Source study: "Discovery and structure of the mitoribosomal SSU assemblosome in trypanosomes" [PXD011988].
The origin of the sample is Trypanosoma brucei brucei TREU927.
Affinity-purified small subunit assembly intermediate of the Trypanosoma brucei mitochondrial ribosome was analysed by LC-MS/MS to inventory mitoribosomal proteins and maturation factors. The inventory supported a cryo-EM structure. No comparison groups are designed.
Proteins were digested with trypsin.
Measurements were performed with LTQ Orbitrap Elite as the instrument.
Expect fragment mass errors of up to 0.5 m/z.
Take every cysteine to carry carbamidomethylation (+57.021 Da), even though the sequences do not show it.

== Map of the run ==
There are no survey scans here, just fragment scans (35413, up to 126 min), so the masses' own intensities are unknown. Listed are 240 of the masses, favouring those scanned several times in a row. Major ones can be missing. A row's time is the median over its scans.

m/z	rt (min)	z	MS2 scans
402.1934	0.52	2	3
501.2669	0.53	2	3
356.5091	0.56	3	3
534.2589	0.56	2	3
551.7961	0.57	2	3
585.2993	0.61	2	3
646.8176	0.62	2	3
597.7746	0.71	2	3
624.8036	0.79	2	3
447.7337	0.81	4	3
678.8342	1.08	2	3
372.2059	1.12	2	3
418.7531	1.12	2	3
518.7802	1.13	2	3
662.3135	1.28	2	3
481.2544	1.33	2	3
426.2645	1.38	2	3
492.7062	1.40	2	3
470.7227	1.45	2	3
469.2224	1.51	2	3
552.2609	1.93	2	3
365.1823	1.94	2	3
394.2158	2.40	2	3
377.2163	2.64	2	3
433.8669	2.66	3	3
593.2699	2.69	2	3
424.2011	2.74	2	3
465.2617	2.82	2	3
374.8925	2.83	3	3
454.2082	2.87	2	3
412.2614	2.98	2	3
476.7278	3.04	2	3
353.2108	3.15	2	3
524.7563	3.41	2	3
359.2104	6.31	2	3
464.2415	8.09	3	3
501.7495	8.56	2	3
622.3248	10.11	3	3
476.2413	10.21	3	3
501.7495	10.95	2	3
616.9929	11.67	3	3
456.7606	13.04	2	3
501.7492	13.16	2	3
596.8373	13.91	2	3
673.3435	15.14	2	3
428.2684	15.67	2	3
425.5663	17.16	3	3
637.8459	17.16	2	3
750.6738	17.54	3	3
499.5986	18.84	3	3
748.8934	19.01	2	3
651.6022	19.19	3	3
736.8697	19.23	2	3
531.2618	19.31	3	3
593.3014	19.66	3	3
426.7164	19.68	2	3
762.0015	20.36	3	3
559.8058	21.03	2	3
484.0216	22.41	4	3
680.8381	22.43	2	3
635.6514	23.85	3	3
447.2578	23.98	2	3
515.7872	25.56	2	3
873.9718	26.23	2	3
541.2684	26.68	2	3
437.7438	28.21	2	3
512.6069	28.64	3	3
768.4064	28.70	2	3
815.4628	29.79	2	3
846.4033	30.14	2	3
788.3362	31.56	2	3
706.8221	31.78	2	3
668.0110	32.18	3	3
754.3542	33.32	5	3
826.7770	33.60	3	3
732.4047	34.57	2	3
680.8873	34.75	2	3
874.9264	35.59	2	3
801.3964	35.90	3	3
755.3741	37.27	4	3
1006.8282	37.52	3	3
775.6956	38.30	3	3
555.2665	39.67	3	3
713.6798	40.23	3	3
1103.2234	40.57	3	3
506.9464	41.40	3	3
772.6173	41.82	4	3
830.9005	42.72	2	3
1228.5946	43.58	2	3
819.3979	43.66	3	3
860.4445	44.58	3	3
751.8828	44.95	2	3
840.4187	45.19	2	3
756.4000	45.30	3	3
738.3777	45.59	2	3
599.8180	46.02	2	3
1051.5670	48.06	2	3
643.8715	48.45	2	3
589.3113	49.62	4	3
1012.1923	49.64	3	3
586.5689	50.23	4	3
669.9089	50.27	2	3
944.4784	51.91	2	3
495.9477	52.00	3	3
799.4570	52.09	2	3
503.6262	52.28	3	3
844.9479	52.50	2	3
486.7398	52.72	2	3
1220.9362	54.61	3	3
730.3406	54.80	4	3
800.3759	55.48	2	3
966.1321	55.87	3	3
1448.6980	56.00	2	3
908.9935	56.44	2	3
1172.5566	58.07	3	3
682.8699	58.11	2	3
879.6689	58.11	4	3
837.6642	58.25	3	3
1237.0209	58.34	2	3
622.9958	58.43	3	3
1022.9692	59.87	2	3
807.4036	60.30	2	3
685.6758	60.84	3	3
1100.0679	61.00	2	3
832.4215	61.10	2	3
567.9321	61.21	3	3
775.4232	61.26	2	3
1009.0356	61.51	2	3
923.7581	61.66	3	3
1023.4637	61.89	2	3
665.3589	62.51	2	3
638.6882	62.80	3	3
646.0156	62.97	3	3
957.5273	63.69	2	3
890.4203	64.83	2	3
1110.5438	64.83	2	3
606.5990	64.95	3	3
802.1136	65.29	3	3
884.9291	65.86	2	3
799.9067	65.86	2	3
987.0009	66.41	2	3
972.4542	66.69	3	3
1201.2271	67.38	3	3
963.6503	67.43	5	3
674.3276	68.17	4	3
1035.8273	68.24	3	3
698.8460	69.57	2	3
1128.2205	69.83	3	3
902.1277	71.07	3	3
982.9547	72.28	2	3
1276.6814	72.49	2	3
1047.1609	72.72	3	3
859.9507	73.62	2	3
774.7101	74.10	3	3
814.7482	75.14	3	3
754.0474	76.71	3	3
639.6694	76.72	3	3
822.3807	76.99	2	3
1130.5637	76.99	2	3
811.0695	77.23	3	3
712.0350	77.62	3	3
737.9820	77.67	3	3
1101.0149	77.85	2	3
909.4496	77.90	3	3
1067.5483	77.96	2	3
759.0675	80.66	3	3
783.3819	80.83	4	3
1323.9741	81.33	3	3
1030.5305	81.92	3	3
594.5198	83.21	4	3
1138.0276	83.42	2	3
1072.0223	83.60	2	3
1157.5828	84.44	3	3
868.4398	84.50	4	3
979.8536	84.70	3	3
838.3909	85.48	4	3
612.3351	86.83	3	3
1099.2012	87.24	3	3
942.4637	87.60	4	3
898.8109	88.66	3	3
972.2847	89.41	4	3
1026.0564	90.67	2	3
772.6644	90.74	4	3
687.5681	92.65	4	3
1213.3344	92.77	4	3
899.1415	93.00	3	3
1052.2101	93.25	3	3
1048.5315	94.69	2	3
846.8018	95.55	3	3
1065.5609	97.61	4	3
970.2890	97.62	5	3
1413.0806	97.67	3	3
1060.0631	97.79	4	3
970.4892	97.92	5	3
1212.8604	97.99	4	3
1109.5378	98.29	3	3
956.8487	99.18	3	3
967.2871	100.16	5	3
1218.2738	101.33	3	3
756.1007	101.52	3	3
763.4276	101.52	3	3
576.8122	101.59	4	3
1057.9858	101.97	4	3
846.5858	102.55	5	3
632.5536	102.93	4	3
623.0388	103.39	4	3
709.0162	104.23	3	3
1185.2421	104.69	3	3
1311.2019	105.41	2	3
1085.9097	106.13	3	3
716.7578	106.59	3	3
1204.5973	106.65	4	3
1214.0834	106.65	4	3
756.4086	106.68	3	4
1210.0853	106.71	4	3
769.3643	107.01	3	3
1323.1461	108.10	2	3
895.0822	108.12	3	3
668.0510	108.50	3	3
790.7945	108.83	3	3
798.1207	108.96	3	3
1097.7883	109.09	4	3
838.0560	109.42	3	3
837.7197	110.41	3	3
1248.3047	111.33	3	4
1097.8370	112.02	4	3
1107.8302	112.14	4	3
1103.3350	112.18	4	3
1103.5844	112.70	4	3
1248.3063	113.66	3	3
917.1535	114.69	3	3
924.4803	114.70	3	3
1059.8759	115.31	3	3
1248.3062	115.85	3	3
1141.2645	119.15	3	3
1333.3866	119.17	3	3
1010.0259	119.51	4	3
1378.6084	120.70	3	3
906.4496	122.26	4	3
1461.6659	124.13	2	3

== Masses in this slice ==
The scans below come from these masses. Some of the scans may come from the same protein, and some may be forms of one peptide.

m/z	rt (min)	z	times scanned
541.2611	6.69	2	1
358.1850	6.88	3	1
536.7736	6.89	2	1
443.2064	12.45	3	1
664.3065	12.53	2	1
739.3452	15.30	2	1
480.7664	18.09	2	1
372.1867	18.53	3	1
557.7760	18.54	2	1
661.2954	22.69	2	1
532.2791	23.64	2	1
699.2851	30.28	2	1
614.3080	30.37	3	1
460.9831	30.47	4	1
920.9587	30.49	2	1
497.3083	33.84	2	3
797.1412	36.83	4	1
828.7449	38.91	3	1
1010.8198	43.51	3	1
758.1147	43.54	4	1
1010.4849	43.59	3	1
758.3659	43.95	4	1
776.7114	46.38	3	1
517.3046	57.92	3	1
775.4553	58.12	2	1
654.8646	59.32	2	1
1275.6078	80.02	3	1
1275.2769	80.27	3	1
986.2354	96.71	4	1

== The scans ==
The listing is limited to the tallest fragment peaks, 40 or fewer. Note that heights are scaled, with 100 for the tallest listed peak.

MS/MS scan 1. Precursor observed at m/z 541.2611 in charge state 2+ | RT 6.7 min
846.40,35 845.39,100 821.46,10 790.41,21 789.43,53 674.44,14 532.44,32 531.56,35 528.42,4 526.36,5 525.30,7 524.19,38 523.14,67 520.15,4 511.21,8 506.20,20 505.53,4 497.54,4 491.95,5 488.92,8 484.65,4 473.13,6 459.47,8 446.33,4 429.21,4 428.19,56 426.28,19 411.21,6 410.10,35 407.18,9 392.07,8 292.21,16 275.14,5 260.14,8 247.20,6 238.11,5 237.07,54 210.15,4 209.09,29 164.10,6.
Peptide call: not identified

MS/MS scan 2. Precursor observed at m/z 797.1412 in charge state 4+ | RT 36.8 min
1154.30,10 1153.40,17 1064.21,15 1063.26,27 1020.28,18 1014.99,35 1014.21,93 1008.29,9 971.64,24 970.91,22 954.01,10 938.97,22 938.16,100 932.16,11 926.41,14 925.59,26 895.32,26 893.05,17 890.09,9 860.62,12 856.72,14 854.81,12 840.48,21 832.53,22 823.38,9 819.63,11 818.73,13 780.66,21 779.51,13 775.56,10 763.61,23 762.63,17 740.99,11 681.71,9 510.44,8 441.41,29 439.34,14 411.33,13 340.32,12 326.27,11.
Peptide call: RENIRPDVVGVGCALAACADANRSEEVEK, 90%
Protein: Pentacotripeptide-repeat region of PRORP domain-containing protein (Tb08.11J15.790, Q57YK5)
Peak annotations:
775.56 → y14++
1153.40 → y22++
441.41 → b7++
762.63 → b14++
854.81 → b16++
890.09 → b17++
1063.26 → b20++
938.16 → b26+++
970.91 → b27+++
1014.21 → b28+++

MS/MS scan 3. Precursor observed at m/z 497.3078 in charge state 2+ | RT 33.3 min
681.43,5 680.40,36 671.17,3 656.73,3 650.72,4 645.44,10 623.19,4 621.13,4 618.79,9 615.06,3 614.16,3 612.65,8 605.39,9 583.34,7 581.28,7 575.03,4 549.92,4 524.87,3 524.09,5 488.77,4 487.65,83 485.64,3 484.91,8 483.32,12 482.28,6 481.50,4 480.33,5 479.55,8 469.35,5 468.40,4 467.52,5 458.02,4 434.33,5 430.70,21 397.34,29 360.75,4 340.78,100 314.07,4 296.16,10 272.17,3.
Peptide call: LSLPPTLPR, 95%
Protein: Pentacotripeptide-repeat region of PRORP domain-containing protein (Tb08.11J15.790, Q57YK5)
Peak annotations:
272.17 → y2
583.34 → y5
680.40 → y6
340.78 → y6++
397.34 → y7++
314.07 → b3
469.35 → y4-NH3
296.16 → b3-H2O
681.43 → y6 iso1

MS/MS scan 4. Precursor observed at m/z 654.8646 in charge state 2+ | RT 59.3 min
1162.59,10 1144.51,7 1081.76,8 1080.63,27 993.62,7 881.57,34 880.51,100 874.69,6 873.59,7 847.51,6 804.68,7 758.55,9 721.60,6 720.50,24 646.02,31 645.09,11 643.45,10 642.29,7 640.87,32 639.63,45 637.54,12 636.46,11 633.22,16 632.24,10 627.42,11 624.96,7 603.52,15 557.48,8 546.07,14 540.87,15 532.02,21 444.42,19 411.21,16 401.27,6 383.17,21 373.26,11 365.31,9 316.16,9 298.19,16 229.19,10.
Peptide call: LDSICYLALIK, 99%
Protein: Pentacotripeptide-repeat region of PRORP domain-containing protein (Tb08.11J15.790, Q57YK5)
Peak annotations:
373.26 → y3
444.42 → y4
557.48 → y5
720.50 → y6
880.51 → y7
993.62 → y8
1080.63 → y9
540.87 → y9++
229.19 → b2
316.16 → b3
1162.59 → b10
532.02 → y9-H2O++
298.19 → b3-H2O
411.21 → b4-H2O
847.51 → b7-H2O
1144.51 → b10-H2O
401.27 → a4
646.02 → prec-H2O++
721.60 → y6 iso1
881.57 → y7 iso1
1081.76 → y9 iso1

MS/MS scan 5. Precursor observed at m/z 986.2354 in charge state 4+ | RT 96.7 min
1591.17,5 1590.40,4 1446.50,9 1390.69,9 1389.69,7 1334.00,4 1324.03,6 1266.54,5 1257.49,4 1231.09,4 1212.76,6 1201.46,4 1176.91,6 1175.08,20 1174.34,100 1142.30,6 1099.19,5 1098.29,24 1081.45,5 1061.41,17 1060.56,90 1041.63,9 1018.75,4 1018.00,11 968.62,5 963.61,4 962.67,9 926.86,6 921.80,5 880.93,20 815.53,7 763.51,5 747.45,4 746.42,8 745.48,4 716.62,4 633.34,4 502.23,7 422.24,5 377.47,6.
Peptide call: YGSNPMLGACLMDLQETVLRDDADVDVFVQEALKK selected as M+1, 75%; or YGSNPMLGACLMDLQ(deam)ETVLRDDADVDVFVQEALKK, 15%
Deamidation and a 13C precursor both add about 1 Da.
Protein: Present in the outer mitochondrial membrane proteome 22 (1F7.135, Q586D8)
Peak annotations for the leading candidate:
716.62 → y6
815.53 → y7
962.67 → y8
1176.91 → y10
1390.69 → y12
1081.45 → y19++
1266.54 → y22++
1324.03 → y23++
926.86 → y24+++
1018.00 → y26+++
1041.63 → y27+++
1060.56 → y28+++
1098.29 → y29+++
422.24 → b4
763.51 → b7
1334.00 → b24++
502.23 → b5-NH3
633.34 → b6-NH3
745.48 → b7-H2O
746.42 → b7-NH3
1174.34 → y31+++ or b21-H2O++
747.45 → b7-NH3 iso1
963.61 → y8 iso1

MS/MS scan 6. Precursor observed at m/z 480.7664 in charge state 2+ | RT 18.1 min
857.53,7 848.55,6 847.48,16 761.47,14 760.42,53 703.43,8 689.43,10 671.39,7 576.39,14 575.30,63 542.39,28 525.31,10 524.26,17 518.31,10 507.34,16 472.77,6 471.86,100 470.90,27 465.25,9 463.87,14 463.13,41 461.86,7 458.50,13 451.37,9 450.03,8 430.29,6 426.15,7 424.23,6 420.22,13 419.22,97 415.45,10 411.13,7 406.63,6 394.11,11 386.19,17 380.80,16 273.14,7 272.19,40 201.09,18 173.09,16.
Peptide call: LSGQGVFPR, 99%
Protein: Pentacotripeptide-repeat region of PRORP domain-containing protein (Tb08.11J15.790, Q57YK5)
Peak annotations:
272.19 → y2
419.22 → y3
518.31 → y4
575.30 → y5
703.43 → y6
760.42 → y7
380.80 → y7++
847.48 → y8
424.23 → y8++
201.09 → b2
386.19 → b4
542.39 → b6
689.43 → b7
426.15 → b5-NH3
524.26 → b6-H2O
671.39 → b7-H2O
173.09 → a2
471.86 → prec-H2O++
420.22 → y3 iso1
576.39 → y5 iso1
761.47 → y7 iso1
848.55 → y8 iso1

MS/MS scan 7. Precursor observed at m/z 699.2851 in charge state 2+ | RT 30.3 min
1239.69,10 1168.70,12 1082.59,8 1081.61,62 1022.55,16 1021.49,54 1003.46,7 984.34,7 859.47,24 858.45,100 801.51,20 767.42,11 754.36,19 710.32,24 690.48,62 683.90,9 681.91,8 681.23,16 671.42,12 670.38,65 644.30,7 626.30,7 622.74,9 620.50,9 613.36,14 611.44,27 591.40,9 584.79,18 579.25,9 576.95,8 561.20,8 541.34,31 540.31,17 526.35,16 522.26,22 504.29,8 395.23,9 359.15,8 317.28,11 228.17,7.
Peptide call: TGSMYGMGSMYGR, 99%
Protein: Present in the outer mitochondrial membrane proteome 22 (1F7.135, Q586D8)
Peak annotations:
395.23 → y3
526.35 → y4
613.36 → y5
670.38 → y6
801.51 → y7
858.45 → y8
1021.49 → y9
576.95 → y10++
1239.69 → y11
620.50 → y11++
540.31 → b5
611.44 → y11-H2O++
228.17 → b3-H2O
359.15 → b4-H2O
522.26 → b5-H2O
579.25 → b6-H2O
710.32 → b7-H2O
767.42 → b8-H2O
690.48 → prec-H2O++
671.42 → y6 iso1
859.47 → y8 iso1
1022.55 → y9 iso1

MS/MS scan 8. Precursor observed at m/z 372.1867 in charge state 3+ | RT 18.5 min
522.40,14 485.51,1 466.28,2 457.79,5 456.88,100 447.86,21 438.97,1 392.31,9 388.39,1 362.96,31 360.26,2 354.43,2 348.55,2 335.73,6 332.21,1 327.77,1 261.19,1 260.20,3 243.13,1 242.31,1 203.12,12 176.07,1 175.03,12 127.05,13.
Peptide call: AMELWHTAR, 99%
Protein: Pentacotripeptide-repeat region of PRORP domain-containing protein (Tb08.11J15.790, Q57YK5)
Peak annotations:
335.73 → y5++
392.31 → y6++
456.88 → y7++
522.40 → y8++
348.55 → y8+++
203.12 → b2
466.28 → y4-H2O
447.86 → y7-H2O++
175.03 → y1 or a2

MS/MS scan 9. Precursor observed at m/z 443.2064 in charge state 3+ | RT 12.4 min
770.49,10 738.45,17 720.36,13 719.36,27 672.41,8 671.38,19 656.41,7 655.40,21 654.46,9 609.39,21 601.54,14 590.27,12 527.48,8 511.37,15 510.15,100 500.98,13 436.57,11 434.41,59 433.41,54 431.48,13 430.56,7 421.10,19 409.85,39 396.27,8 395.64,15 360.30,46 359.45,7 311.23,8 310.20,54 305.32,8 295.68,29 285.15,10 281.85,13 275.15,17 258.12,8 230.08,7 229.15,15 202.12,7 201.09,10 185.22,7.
Peptide call: HHWEEVAEYK, 99%
Protein: Pentacotripeptide-repeat region of PRORP domain-containing protein (Tb08.11J15.790, Q57YK5)
Peak annotations:
310.20 → y2
609.39 → y5
305.32 → y5++
738.45 → y6
434.41 → y7++
527.48 → y8++
275.15 → b2
590.27 → b4
295.68 → b4++
719.36 → b5
360.30 → b5++
409.85 → b6++
258.12 → b2-NH3
500.98 → b8-H2O++
510.15 → y4 or b8++
720.36 → b5 iso1

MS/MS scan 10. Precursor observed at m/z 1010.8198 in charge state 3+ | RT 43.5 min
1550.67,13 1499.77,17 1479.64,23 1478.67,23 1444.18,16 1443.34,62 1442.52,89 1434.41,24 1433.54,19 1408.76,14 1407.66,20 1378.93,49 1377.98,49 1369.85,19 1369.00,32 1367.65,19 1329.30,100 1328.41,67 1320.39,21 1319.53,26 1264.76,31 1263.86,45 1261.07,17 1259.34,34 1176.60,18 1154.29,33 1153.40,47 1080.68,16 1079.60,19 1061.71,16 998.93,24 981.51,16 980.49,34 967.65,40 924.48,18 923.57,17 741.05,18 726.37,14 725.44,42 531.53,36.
Peptide call: ENIRPDVVGVGCALAACADANRSEEVEK selected as M+1, 90%
Protein: Pentacotripeptide-repeat region of PRORP domain-containing protein (Tb08.11J15.790, Q57YK5)
Peak annotations:
1176.60 → y10
1407.66 → y12
1478.67 → y13
1153.40 → y22++
1259.34 → y24++
967.65 → y27+++
725.44 → b6
923.57 → b8
980.49 → b9
1079.60 → b10
1367.65 → b13
741.05 → b14++
1263.86 → b24++
1328.41 → b25++
1377.98 → b26++
1442.52 → b27++
1061.71 → y9 or b10-H2O
726.37 → b6 iso1
981.51 → b9 iso1
1080.68 → b10 iso1
1408.76 → y12 iso1
1479.64 → y13 iso1

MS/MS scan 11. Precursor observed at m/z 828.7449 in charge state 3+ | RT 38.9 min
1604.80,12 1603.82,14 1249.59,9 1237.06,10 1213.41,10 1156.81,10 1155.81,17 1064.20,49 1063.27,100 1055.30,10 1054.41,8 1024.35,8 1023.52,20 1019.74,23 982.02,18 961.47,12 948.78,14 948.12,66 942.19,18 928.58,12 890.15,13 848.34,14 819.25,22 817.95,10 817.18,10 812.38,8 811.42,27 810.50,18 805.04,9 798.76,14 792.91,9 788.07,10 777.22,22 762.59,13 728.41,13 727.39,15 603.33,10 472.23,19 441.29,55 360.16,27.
Relative to scan 2, this peptide measures about 701.32 Da lighter. The peaks in common include scan 2's b7++, b14++, b17++ and b20++.
Peptide call: RENIRPDVVGVGCALAACADANR, 90%
Protein: Pentacotripeptide-repeat region of PRORP domain-containing protein (Tb08.11J15.790, Q57YK5)
Peak annotations:
360.16 → y3
777.22 → y7
848.34 → y8
961.47 → y9
1249.59 → y12
1603.82 → y16
441.29 → b7++
762.59 → b14++
819.25 → b15++
890.15 → b17++
1063.27 → b20++
1155.81 → b22++ or y22-H2O++
1604.80 → y16 iso1

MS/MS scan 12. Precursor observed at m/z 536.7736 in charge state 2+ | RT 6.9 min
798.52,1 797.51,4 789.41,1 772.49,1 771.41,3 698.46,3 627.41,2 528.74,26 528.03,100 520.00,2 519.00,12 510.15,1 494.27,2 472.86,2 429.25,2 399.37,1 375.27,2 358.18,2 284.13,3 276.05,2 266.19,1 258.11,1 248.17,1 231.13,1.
Peptide call: QFVAVEDHK, 99%
Protein: Pentacotripeptide-repeat region of PRORP domain-containing protein (Tb08.11J15.790, Q57YK5)
Peak annotations:
284.13 → y2
698.46 → y6
797.51 → y7
429.25 → b4-NH3
771.41 → b7-H2O
528.03 → prec-H2O++
528.74 → prec-NH3++
798.52 → y7 iso1

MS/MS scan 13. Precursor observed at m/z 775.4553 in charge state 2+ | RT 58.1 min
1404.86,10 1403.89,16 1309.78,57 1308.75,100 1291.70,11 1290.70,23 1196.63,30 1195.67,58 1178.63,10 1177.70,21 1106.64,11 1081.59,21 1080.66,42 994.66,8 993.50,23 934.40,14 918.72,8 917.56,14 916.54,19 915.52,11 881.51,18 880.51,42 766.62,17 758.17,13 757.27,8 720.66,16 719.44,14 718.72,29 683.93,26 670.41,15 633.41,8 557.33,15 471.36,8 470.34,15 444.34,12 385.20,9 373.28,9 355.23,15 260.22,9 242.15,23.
Relative to scan 4, the neutral mass is about 241.18 Da heavier. Recurring here: scan 4's y3, y4, y6, y7 and y9. Shifted by that mass: that scan's b2 to 470.34 (b4 here), b10 to 1403.89 (b12 here).
Peptide call: LKLDSICYLALIK, 99%
Protein: Pentacotripeptide-repeat region of PRORP domain-containing protein (Tb08.11J15.790, Q57YK5)
Peak annotations:
260.22 → y2
373.28 → y3
444.34 → y4
720.66 → y6
880.51 → y7
1080.66 → y9
1195.67 → y10
1308.75 → y11
242.15 → b2
355.23 → b3
470.34 → b4
670.41 → b6
1106.64 → b9
1177.70 → b10
1290.70 → b11
1403.89 → b12
557.33 → b5 or y5
993.50 → b8 or y8
766.62 → prec-H2O++
881.51 → y7 iso1
1081.59 → y9 iso1
1196.63 → y10 iso1
1309.78 → y11 iso1
1404.86 → b12 iso1

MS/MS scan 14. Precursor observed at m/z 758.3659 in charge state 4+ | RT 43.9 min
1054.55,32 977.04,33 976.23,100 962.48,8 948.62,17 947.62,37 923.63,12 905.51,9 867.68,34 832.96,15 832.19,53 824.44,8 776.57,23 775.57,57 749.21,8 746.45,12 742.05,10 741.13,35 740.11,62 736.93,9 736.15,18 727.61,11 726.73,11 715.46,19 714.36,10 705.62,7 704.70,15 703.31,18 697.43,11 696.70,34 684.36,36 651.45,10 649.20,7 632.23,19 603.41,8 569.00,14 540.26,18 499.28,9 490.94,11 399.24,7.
Peptide call: ENIRPDVVGVGCALAACADANRSEEVEK selected as M+1, 55%; or ENIRPDVVGVGCALAACADAN(deam)RSEEVEK, 35%
Deamidation and a 13C precursor both add about 1 Da.
Protein: Pentacotripeptide-repeat region of PRORP domain-containing protein (Tb08.11J15.790, Q57YK5)
Peak annotations for the leading candidate:
775.57 → y14++
832.19 → y15++
867.68 → y16++
947.62 → y17++
632.23 → y17+++
976.23 → y18++
736.15 → y21+++
824.44 → b7
923.63 → b8
490.94 → b9++
540.26 → b10++
569.00 → b11++
649.20 → b12++
905.51 → b8-H2O
962.48 → b9-H2O
684.36 → b13++ or y19+++
703.31 → y6-NH3 or y20+++

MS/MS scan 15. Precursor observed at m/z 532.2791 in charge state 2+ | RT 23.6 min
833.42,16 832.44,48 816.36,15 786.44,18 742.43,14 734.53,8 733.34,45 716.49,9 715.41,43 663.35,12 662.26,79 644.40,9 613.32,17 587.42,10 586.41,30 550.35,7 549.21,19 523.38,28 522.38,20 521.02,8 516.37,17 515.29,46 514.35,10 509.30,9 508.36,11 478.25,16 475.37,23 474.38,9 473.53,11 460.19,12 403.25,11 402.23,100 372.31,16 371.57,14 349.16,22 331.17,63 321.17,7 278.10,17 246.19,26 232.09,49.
Peptide call: GGYAEALAVGR, 99%
Protein: Pentacotripeptide-repeat region of PRORP domain-containing protein (Tb08.11J15.790, Q57YK5)
Peak annotations:
232.09 → y2
331.17 → y3
402.23 → y4
515.29 → y5
586.41 → y6
715.41 → y7
786.44 → y8
475.37 → y9++
278.10 → b3
349.16 → b4
478.25 → b5
549.21 → b6
662.26 → b7
733.34 → b8
832.44 → b9
460.19 → b5-H2O
321.17 → a4
523.38 → prec-H2O++
403.25 → y4 iso1
516.37 → y5 iso1
550.35 → b6 iso1
587.42 → y6 iso1
663.35 → b7 iso1
716.49 → y7 iso1
734.53 → b8 iso1
833.42 → b9 iso1

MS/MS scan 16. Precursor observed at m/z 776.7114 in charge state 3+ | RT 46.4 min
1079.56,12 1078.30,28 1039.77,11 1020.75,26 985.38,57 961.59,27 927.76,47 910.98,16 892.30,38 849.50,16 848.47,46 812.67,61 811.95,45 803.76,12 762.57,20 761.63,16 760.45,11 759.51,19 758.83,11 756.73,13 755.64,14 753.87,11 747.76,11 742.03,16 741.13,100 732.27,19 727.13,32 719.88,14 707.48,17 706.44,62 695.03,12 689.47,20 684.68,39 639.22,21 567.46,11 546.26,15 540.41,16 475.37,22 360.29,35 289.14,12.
Against scan 11, the neutral mass is about 156.10 Da lighter. Recurring here: that scan's y3, y8 and y9. Shifted by that mass, divided by the ion's charge: that scan's b14++ to 684.68 (b13++ here), b15++ to 741.13 (b14++ here), b17++ to 811.95 (b16++ here), b20++ to 985.38 (b19++ here).
Peptide call: ENIRPDVVGVGCALAACADANR, 90%
Protein: Pentacotripeptide-repeat region of PRORP domain-containing protein (Tb08.11J15.790, Q57YK5)
Peak annotations:
289.14 → y2
360.29 → y3
475.37 → y4
546.26 → y5
706.44 → y6
848.47 → y8
961.59 → y9
1079.56 → b10
540.41 → b10++
684.68 → b13++
741.13 → b14++
811.95 → b16++
892.30 → b17++
927.76 → b18++
985.38 → b19++
1020.75 → b20++
759.51 → y7-H2O
849.50 → y8 iso1

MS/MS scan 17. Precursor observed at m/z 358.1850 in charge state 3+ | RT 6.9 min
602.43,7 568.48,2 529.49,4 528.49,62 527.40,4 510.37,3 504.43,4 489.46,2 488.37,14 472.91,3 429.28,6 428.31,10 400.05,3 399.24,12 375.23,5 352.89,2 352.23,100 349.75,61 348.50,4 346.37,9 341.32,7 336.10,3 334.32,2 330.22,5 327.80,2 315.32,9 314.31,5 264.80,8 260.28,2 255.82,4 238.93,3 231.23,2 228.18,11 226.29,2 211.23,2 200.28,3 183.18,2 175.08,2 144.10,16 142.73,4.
Peptide call: QFVAVEDHK, 99%
Protein: Pentacotripeptide-repeat region of PRORP domain-containing protein (Tb08.11J15.790, Q57YK5)
Peak annotations:
399.24 → y3
528.49 → y4
264.80 → y4++
314.31 → y5++
349.75 → y6++
472.91 → y8++
375.23 → b3
428.31 → b4-H2O
352.23 → prec-H2O+++
400.05 → y3 iso1
529.49 → y4 iso1

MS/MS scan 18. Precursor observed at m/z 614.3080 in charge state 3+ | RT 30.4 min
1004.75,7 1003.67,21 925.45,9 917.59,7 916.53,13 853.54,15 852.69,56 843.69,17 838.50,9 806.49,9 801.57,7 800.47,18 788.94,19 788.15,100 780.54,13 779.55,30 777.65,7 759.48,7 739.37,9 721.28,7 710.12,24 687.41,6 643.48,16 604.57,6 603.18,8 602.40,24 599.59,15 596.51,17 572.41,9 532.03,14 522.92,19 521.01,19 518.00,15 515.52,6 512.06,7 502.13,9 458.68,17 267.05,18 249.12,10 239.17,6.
Peptide call: HEGVAMNVSHYTNILR, 99%
Protein: Pentacotripeptide-repeat region of PRORP domain-containing protein (Tb08.11J15.790, Q57YK5)
Peak annotations:
515.52 → y4
779.55 → y6
916.53 → y7
1003.67 → y8
710.12 → y12++
759.48 → y13++
788.15 → y14++
852.69 → y15++
267.05 → b2
739.37 → b7
838.50 → b8
925.45 → b9
532.03 → b10++
777.65 → b14++
843.69 → y15-H2O++
249.12 → b2-H2O
522.92 → b10-H2O++
604.57 → b11-H2O++
239.17 → a2
780.54 → y6 iso1
917.59 → y7 iso1
1004.75 → y8 iso1

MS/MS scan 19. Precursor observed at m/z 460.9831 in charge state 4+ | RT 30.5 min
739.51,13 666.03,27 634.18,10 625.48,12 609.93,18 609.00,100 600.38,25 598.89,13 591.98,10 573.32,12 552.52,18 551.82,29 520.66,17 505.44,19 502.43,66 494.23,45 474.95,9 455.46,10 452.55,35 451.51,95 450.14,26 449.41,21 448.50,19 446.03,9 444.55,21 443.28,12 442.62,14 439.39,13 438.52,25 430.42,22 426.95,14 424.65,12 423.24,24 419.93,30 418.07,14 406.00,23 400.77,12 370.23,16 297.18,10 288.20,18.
Peptide call: HEGVAMNVSHYTNILR, 90%
Protein: Pentacotripeptide-repeat region of PRORP domain-containing protein (Tb08.11J15.790, Q57YK5)
Peak annotations:
288.20 → y2
502.43 → y8++
551.82 → y9++
609.00 → y10++
423.24 → b4
494.23 → b5
370.23 → b7++
419.93 → b8++

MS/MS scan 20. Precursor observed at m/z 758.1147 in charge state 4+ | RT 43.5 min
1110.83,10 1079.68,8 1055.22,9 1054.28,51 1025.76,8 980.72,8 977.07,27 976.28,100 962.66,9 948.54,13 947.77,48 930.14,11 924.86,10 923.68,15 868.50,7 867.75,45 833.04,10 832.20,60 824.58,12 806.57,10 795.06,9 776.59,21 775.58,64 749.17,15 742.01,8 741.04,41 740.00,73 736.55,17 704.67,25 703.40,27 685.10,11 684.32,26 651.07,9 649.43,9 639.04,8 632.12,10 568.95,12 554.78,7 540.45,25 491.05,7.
Peptide call: ENIRPDVVGVGCALAACADANRSEEVEK, 90%
Protein: Pentacotripeptide-repeat region of PRORP domain-containing protein (Tb08.11J15.790, Q57YK5)
Peak annotations:
740.00 → y13++
775.58 → y14++
832.20 → y15++
867.75 → y16++
947.77 → y17++
632.12 → y17+++
976.28 → y18++
651.07 → y18+++
1025.76 → y19++
1054.28 → y20++
824.58 → b7
980.72 → b9
491.05 → b9++
1079.68 → b10
540.45 → b10++
568.95 → b11++
684.32 → b13++ or y19+++
703.40 → y6-NH3 or y20+++
923.68 → b8 or y26-H2O+++

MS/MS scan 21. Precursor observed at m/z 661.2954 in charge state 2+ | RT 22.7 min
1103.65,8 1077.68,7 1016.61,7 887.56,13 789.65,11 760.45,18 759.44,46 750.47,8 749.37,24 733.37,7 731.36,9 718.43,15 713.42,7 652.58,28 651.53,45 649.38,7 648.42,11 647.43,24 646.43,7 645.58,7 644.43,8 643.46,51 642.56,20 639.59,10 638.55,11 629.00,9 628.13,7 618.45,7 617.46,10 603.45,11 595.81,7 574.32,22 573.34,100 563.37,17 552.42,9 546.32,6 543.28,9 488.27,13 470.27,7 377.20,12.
Peptide call: MSSEQWPVSDR, 99%
Protein: Pentacotripeptide-repeat region of PRORP domain-containing protein (Tb08.11J15.790, Q57YK5)
Peak annotations:
377.20 → y3
573.34 → y5
759.44 → y6
887.56 → y7
1016.61 → y8
1103.65 → y9
552.42 → y9++
595.81 → y10++
563.37 → b5
749.37 → b6
543.28 → y9-H2O++
546.32 → b5-NH3
731.36 → b6-H2O
574.32 → y5 iso1
750.47 → b6 iso1
760.45 → y6 iso1

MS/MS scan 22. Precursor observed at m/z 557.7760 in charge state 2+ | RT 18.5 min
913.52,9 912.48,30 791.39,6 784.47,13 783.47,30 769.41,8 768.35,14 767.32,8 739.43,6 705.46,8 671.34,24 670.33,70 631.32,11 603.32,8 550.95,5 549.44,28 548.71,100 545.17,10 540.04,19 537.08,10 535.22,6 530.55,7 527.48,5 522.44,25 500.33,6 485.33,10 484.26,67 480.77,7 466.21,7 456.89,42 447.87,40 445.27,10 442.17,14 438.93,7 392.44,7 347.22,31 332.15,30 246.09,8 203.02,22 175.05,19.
The same neutral mass as scan 8, at another charge and at about the same time. Shared peaks include that scan's b2, y6++, y7++ and y8++.
Peptide call: AMELWHTAR, 99%
Protein: Pentacotripeptide-repeat region of PRORP domain-containing protein (Tb08.11J15.790, Q57YK5)
Peak annotations:
246.09 → y2
347.22 → y3
484.26 → y4
670.33 → y5
783.47 → y6
392.44 → y6++
912.48 → y7
456.89 → y7++
522.44 → y8++
203.02 → b2
332.15 → b3
445.27 → b4
631.32 → b5
768.35 → b6
466.21 → y4-H2O
447.87 → y7-H2O++
603.32 → a5
175.05 → a2 or y1
548.71 → prec-H2O++
485.33 → y4 iso1
671.34 → y5 iso1
769.41 → b6 iso1
784.47 → y6 iso1
913.52 → y7 iso1

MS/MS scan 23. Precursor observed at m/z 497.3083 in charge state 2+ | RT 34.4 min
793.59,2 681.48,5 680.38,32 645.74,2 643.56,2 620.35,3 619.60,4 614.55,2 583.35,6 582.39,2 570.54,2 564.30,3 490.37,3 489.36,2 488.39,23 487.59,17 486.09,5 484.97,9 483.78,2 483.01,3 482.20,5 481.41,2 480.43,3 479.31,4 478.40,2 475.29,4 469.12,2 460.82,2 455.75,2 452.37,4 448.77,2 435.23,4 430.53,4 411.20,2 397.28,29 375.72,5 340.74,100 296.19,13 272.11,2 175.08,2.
The same precursor as scan 3. The peaks in common include scan 3's y2, y5, y6, y6++ and y7++.
Peptide call: LSLPPTLPR, 99%
Protein: Pentacotripeptide-repeat region of PRORP domain-containing protein (Tb08.11J15.790, Q57YK5)
Peak annotations:
175.08 → y1
272.11 → y2
583.35 → y5
680.38 → y6
340.74 → y6++
793.59 → y7
397.28 → y7++
411.20 → b4
296.19 → b3-H2O
490.37 → b5-H2O
488.39 → prec-H2O++
681.48 → y6 iso1

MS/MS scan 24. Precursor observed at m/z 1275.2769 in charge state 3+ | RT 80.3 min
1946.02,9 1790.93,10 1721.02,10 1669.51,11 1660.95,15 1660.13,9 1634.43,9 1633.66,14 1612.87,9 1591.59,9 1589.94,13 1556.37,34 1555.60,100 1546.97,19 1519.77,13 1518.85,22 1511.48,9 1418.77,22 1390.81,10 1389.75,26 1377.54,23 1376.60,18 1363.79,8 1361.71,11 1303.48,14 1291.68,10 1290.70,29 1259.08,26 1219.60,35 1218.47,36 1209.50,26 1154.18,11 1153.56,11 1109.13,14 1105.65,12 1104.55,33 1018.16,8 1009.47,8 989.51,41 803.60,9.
Peptide call: EQDADGVPFLPHTYTHLLEAAEVADDGEMALELAR, 90%
Protein: Pentacotripeptide-repeat region of PRORP domain-containing protein (Tb08.11J15.790, Q57YK5)
Peak annotations:
803.60 → y7
989.51 → y9
1104.55 → y10
1290.70 → y12
1389.75 → y13
1518.85 → y14
1589.94 → y15
1660.95 → y16
1376.60 → y25++
1555.60 → y28++
1633.66 → y30++
1018.16 → b18++
1153.56 → b21++
1218.47 → b22++
1303.48 → b24++
1511.48 → b28++
1790.93 → b16-H2O
1109.13 → b20-H2O++
1660.13 → b31-H2O++
1209.50 → y22++ or b22-H2O++
1105.65 → y10 iso1
1291.68 → y12 iso1
1390.81 → y13 iso1
1519.77 → y14 iso1

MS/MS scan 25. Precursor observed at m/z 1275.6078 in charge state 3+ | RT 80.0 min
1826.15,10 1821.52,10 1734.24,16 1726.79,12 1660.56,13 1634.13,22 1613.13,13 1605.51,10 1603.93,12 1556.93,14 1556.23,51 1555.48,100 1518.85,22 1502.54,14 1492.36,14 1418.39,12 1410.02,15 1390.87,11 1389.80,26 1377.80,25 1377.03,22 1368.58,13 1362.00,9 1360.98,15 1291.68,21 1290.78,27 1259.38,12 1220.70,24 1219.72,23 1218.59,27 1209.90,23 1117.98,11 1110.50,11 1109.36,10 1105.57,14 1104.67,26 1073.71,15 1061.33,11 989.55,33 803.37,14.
Peptide call: EQDADGVPFLPHTYTHLLEAAEVADDGEMALELAR selected as M+1, 50%; or EQ(deam)DADGVPFLPHTYTHLLEAAEVADDGEMALELAR, 5%
Deamidation and a 13C precursor both add about 1 Da.
Protein: Pentacotripeptide-repeat region of PRORP domain-containing protein (Tb08.11J15.790, Q57YK5), if the peptide is right
Peak annotations for the leading candidate:
989.55 → y9
1104.67 → y10
1219.72 → y11
1290.78 → y12
1389.80 → y13
1518.85 → y14
1377.03 → y25++
1555.48 → y28++
1726.79 → y32++
1360.98 → b25++
1418.39 → b26++
1073.71 → b19-H2O++
1109.36 → b20-H2O++
1502.54 → b28-H2O++
1105.57 → y10 iso1
1291.68 → y12 iso1
1390.87 → y13 iso1

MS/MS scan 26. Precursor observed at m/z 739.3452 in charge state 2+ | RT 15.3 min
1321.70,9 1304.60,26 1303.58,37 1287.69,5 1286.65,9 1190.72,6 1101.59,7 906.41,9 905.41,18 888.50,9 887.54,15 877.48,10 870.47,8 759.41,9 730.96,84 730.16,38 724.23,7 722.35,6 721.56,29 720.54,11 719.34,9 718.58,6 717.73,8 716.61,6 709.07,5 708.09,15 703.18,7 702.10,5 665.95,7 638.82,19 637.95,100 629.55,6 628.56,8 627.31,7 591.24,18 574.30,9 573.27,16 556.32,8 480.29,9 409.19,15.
Against scan 21, the neutral mass is about 156.10 Da heavier. Recurring here: that scan's y6 and y7. Shifted by that mass: scan 21's b5 to 719.34 (b6 here), b6 to 905.41 (b7 here).
Peptide call: RMSSEQWPVSDR, 99%
Protein: Pentacotripeptide-repeat region of PRORP domain-containing protein (Tb08.11J15.790, Q57YK5)
Peak annotations:
759.41 → y6
887.54 → y7
1190.72 → y10
1321.70 → y11
591.24 → b5
719.34 → b6
905.41 → b7
1101.59 → b9
1303.58 → b11
556.32 → y5-NH3
870.47 → y7-NH3
1286.65 → b11-NH3
573.27 → y5 or b5-H2O
730.16 → prec-H2O++
888.50 → y7 iso1
906.41 → b7 iso1
1287.69 → b11-NH3 iso1

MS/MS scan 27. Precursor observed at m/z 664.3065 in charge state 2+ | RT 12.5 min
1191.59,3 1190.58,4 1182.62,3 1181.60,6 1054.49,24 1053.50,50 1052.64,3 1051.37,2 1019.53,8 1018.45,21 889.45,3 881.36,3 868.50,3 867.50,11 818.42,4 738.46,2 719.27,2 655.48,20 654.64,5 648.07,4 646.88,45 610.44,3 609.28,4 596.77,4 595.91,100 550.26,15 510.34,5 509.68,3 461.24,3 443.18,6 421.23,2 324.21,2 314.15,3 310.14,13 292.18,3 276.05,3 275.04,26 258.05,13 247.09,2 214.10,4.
The same neutral mass as scan 9, in a different charge state and at about the same time. Recurring here: that scan's b2, b5, y2, y5 and y6.
Peptide call: HHWEEVAEYK, 99%
Protein: Pentacotripeptide-repeat region of PRORP domain-containing protein (Tb08.11J15.790, Q57YK5)
Peak annotations:
310.14 → y2
510.34 → y4
609.28 → y5
738.46 → y6
867.50 → y7
1053.50 → y8
1190.58 → y9
595.91 → y9++
275.04 → b2
461.24 → b3
719.27 → b5
818.42 → b6
889.45 → b7
1018.45 → b8
1181.60 → b9
292.18 → y2-H2O
421.23 → y3-H2O
258.05 → b2-NH3
443.18 → b3-H2O
247.09 → a2
655.48 → prec-H2O++
868.50 → y7 iso1
1019.53 → b8 iso1
1054.49 → y8 iso1
1182.62 → b9 iso1
1191.59 → y9 iso1

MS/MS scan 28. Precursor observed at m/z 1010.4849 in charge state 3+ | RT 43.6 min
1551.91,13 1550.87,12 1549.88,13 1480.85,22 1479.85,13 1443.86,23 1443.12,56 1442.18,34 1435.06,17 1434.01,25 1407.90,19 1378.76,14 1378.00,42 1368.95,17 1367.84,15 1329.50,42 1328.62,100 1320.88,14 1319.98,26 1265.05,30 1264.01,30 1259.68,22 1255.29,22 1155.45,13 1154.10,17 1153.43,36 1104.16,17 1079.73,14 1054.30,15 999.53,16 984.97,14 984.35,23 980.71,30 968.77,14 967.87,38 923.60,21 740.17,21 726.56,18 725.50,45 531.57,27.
Same neutral mass as scan 20, in a different charge state and at about the same time. Shared peaks include that scan's b9, b10, y13++ and y20++.
Peptide call: ENIRPDVVGVGCALAACADANRSEEVEK, 90%
Protein: Pentacotripeptide-repeat region of PRORP domain-containing protein (Tb08.11J15.790, Q57YK5)
Peak annotations:
740.17 → y13++
1549.88 → y14
1054.30 → y20++
1153.43 → y22++
967.87 → y27+++
725.50 → b6
923.60 → b8
980.71 → b9
1079.73 → b10
1367.84 → b13
1480.85 → b14
1551.91 → b15
984.97 → b19++
1264.01 → b24++
1378.00 → b26++
1442.18 → b27++
1368.95 → b26-H2O++
531.57 → y9++ or b10-H2O++
726.56 → b6 iso1
1550.87 → y14 iso1

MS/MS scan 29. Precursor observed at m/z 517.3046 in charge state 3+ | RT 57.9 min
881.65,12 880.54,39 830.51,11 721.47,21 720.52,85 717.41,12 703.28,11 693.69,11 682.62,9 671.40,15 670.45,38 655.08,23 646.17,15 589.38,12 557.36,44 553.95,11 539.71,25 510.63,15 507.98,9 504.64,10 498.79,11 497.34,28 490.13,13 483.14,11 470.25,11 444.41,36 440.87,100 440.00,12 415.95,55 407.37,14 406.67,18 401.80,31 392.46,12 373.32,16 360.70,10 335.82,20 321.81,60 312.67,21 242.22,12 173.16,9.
The same neutral mass as scan 13, in a different charge state and at about the same time. The peaks in common include scan 13's b2, b4, b6, y3, y4, y6 and y7.
Peptide call: LKLDSICYLALIK, 99%
Protein: Pentacotripeptide-repeat region of PRORP domain-containing protein (Tb08.11J15.790, Q57YK5)
Peak annotations:
373.32 → y3
444.41 → y4
720.52 → y6
360.70 → y6++
880.54 → y7
440.87 → y7++
655.08 → y11++
242.22 → b2
470.25 → b4
670.45 → b6
335.82 → b6++
830.51 → b7
415.95 → b7++
553.95 → b9++
497.34 → y8++ or b8++
557.36 → b5 or y5
589.38 → b10++ or y10-H2O++
646.17 → b11++ or y11-H2O++
671.40 → b6 iso1
721.47 → y6 iso1
881.65 → y7 iso1

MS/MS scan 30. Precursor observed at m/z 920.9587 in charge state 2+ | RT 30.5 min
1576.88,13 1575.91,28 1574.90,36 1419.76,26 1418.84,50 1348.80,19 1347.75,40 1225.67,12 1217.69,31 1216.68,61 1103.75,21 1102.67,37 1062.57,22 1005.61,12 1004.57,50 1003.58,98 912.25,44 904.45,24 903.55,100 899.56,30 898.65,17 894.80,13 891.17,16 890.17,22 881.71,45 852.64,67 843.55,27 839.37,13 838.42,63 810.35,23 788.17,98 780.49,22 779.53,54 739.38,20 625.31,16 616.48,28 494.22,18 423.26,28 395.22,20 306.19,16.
Same neutral mass as scan 18, in a different charge state and at about the same time. Shared peaks include that scan's b7, b8, y6, y8, y14++ and y15++.
Peptide call: HEGVAMNVSHYTNILR, 99%
Protein: Pentacotripeptide-repeat region of PRORP domain-containing protein (Tb08.11J15.790, Q57YK5)
Peak annotations:
616.48 → y5
779.53 → y6
1003.58 → y8
1102.67 → y9
1216.68 → y10
1347.75 → y11
1418.84 → y12
1574.90 → y14
788.17 → y14++
852.64 → y15++
423.26 → b4
494.22 → b5
625.31 → b6
739.38 → b7
838.42 → b8
1062.57 → b10
1225.67 → b11
898.65 → y7-H2O
899.56 → y7-NH3
843.55 → y15-H2O++
306.19 → b3-H2O
395.22 → a4
912.25 → prec-H2O++
780.49 → y6 iso1
839.37 → b8 iso1
1004.57 → y8 iso1
1103.75 → y9 iso1
1217.69 → y10 iso1
1348.80 → y11 iso1
1419.76 → y12 iso1
1575.91 → y14 iso1

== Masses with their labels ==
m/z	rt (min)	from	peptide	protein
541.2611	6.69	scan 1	not assigned	-
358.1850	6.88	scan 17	QFVAVEDHK	Tb08.11J15.790
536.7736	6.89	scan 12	QFVAVEDHK	Tb08.11J15.790
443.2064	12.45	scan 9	HHWEEVAEYK	Tb08.11J15.790
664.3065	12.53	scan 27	HHWEEVAEYK	Tb08.11J15.790
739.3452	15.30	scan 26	RMSSEQWPVSDR	Tb08.11J15.790
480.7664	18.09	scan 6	LSGQGVFPR	Tb08.11J15.790
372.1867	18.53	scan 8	AMELWHTAR	Tb08.11J15.790
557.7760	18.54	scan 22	AMELWHTAR	Tb08.11J15.790
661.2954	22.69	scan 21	MSSEQWPVSDR	Tb08.11J15.790
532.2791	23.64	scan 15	GGYAEALAVGR	Tb08.11J15.790
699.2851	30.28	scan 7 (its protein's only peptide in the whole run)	TGSMYGMGSMYGR	1F7.135 (rests on one peptide)
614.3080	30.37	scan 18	HEGVAMNVSHYTNILR	Tb08.11J15.790
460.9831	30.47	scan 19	HEGVAMNVSHYTNILR	Tb08.11J15.790
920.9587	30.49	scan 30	HEGVAMNVSHYTNILR	Tb08.11J15.790
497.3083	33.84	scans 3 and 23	LSLPPTLPR	Tb08.11J15.790
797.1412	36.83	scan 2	RENIRPDVVGVGCALAACADANRSEEVEK	Tb08.11J15.790
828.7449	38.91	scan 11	RENIRPDVVGVGCALAACADANR	Tb08.11J15.790
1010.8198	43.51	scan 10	ENIRPDVVGVGCALAACADANRSEEVEK selected as M+1	Tb08.11J15.790
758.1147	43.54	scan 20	ENIRPDVVGVGCALAACADANRSEEVEK	Tb08.11J15.790
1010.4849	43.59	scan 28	ENIRPDVVGVGCALAACADANRSEEVEK	Tb08.11J15.790
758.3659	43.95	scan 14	ENIRPDVVGVGCALAACADANRSEEVEK selected as M+1 (uncertain)	Tb08.11J15.790
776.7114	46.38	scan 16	ENIRPDVVGVGCALAACADANR	Tb08.11J15.790
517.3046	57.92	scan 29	LKLDSICYLALIK	Tb08.11J15.790
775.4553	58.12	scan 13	LKLDSICYLALIK	Tb08.11J15.790
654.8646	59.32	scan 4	LDSICYLALIK	Tb08.11J15.790
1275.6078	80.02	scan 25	EQDADGVPFLPHTYTHLLEAAEVADDGEMALELAR selected as M+1 (uncertain)	Tb08.11J15.790, if the peptide is right
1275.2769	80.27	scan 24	EQDADGVPFLPHTYTHLLEAAEVADDGEMALELAR	Tb08.11J15.790
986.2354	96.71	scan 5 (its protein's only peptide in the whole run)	YGSNPMLGACLMDLQETVLRDDADVDVFVQEALKK selected as M+1 (uncertain)	1F7.135 (rests on one peptide)

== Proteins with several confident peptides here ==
- Scans 2, 3, 4, 6, 8, 9, 10, 11, 12, 13, 14, 15, 16, 17, 18, 19, 20, 21, 22, 23, 24, 26, 27, 28, 29 and 30: 16 peptides of Pentacotripeptide-repeat region of PRORP domain-containing protein (Tb08.11J15.790, Q57YK5). These scans cover residues 5-13, 43-67, 87-115, 124-136, 142-199 and 211-238 of its 239 residues. Scan 25 may belong here too.
- Scans 5 and 7: 2 peptides of Present in the outer mitochondrial membrane proteome 22 (1F7.135, Q586D8). These scans cover residues 179-191 and 587-621 of its 1522 residues.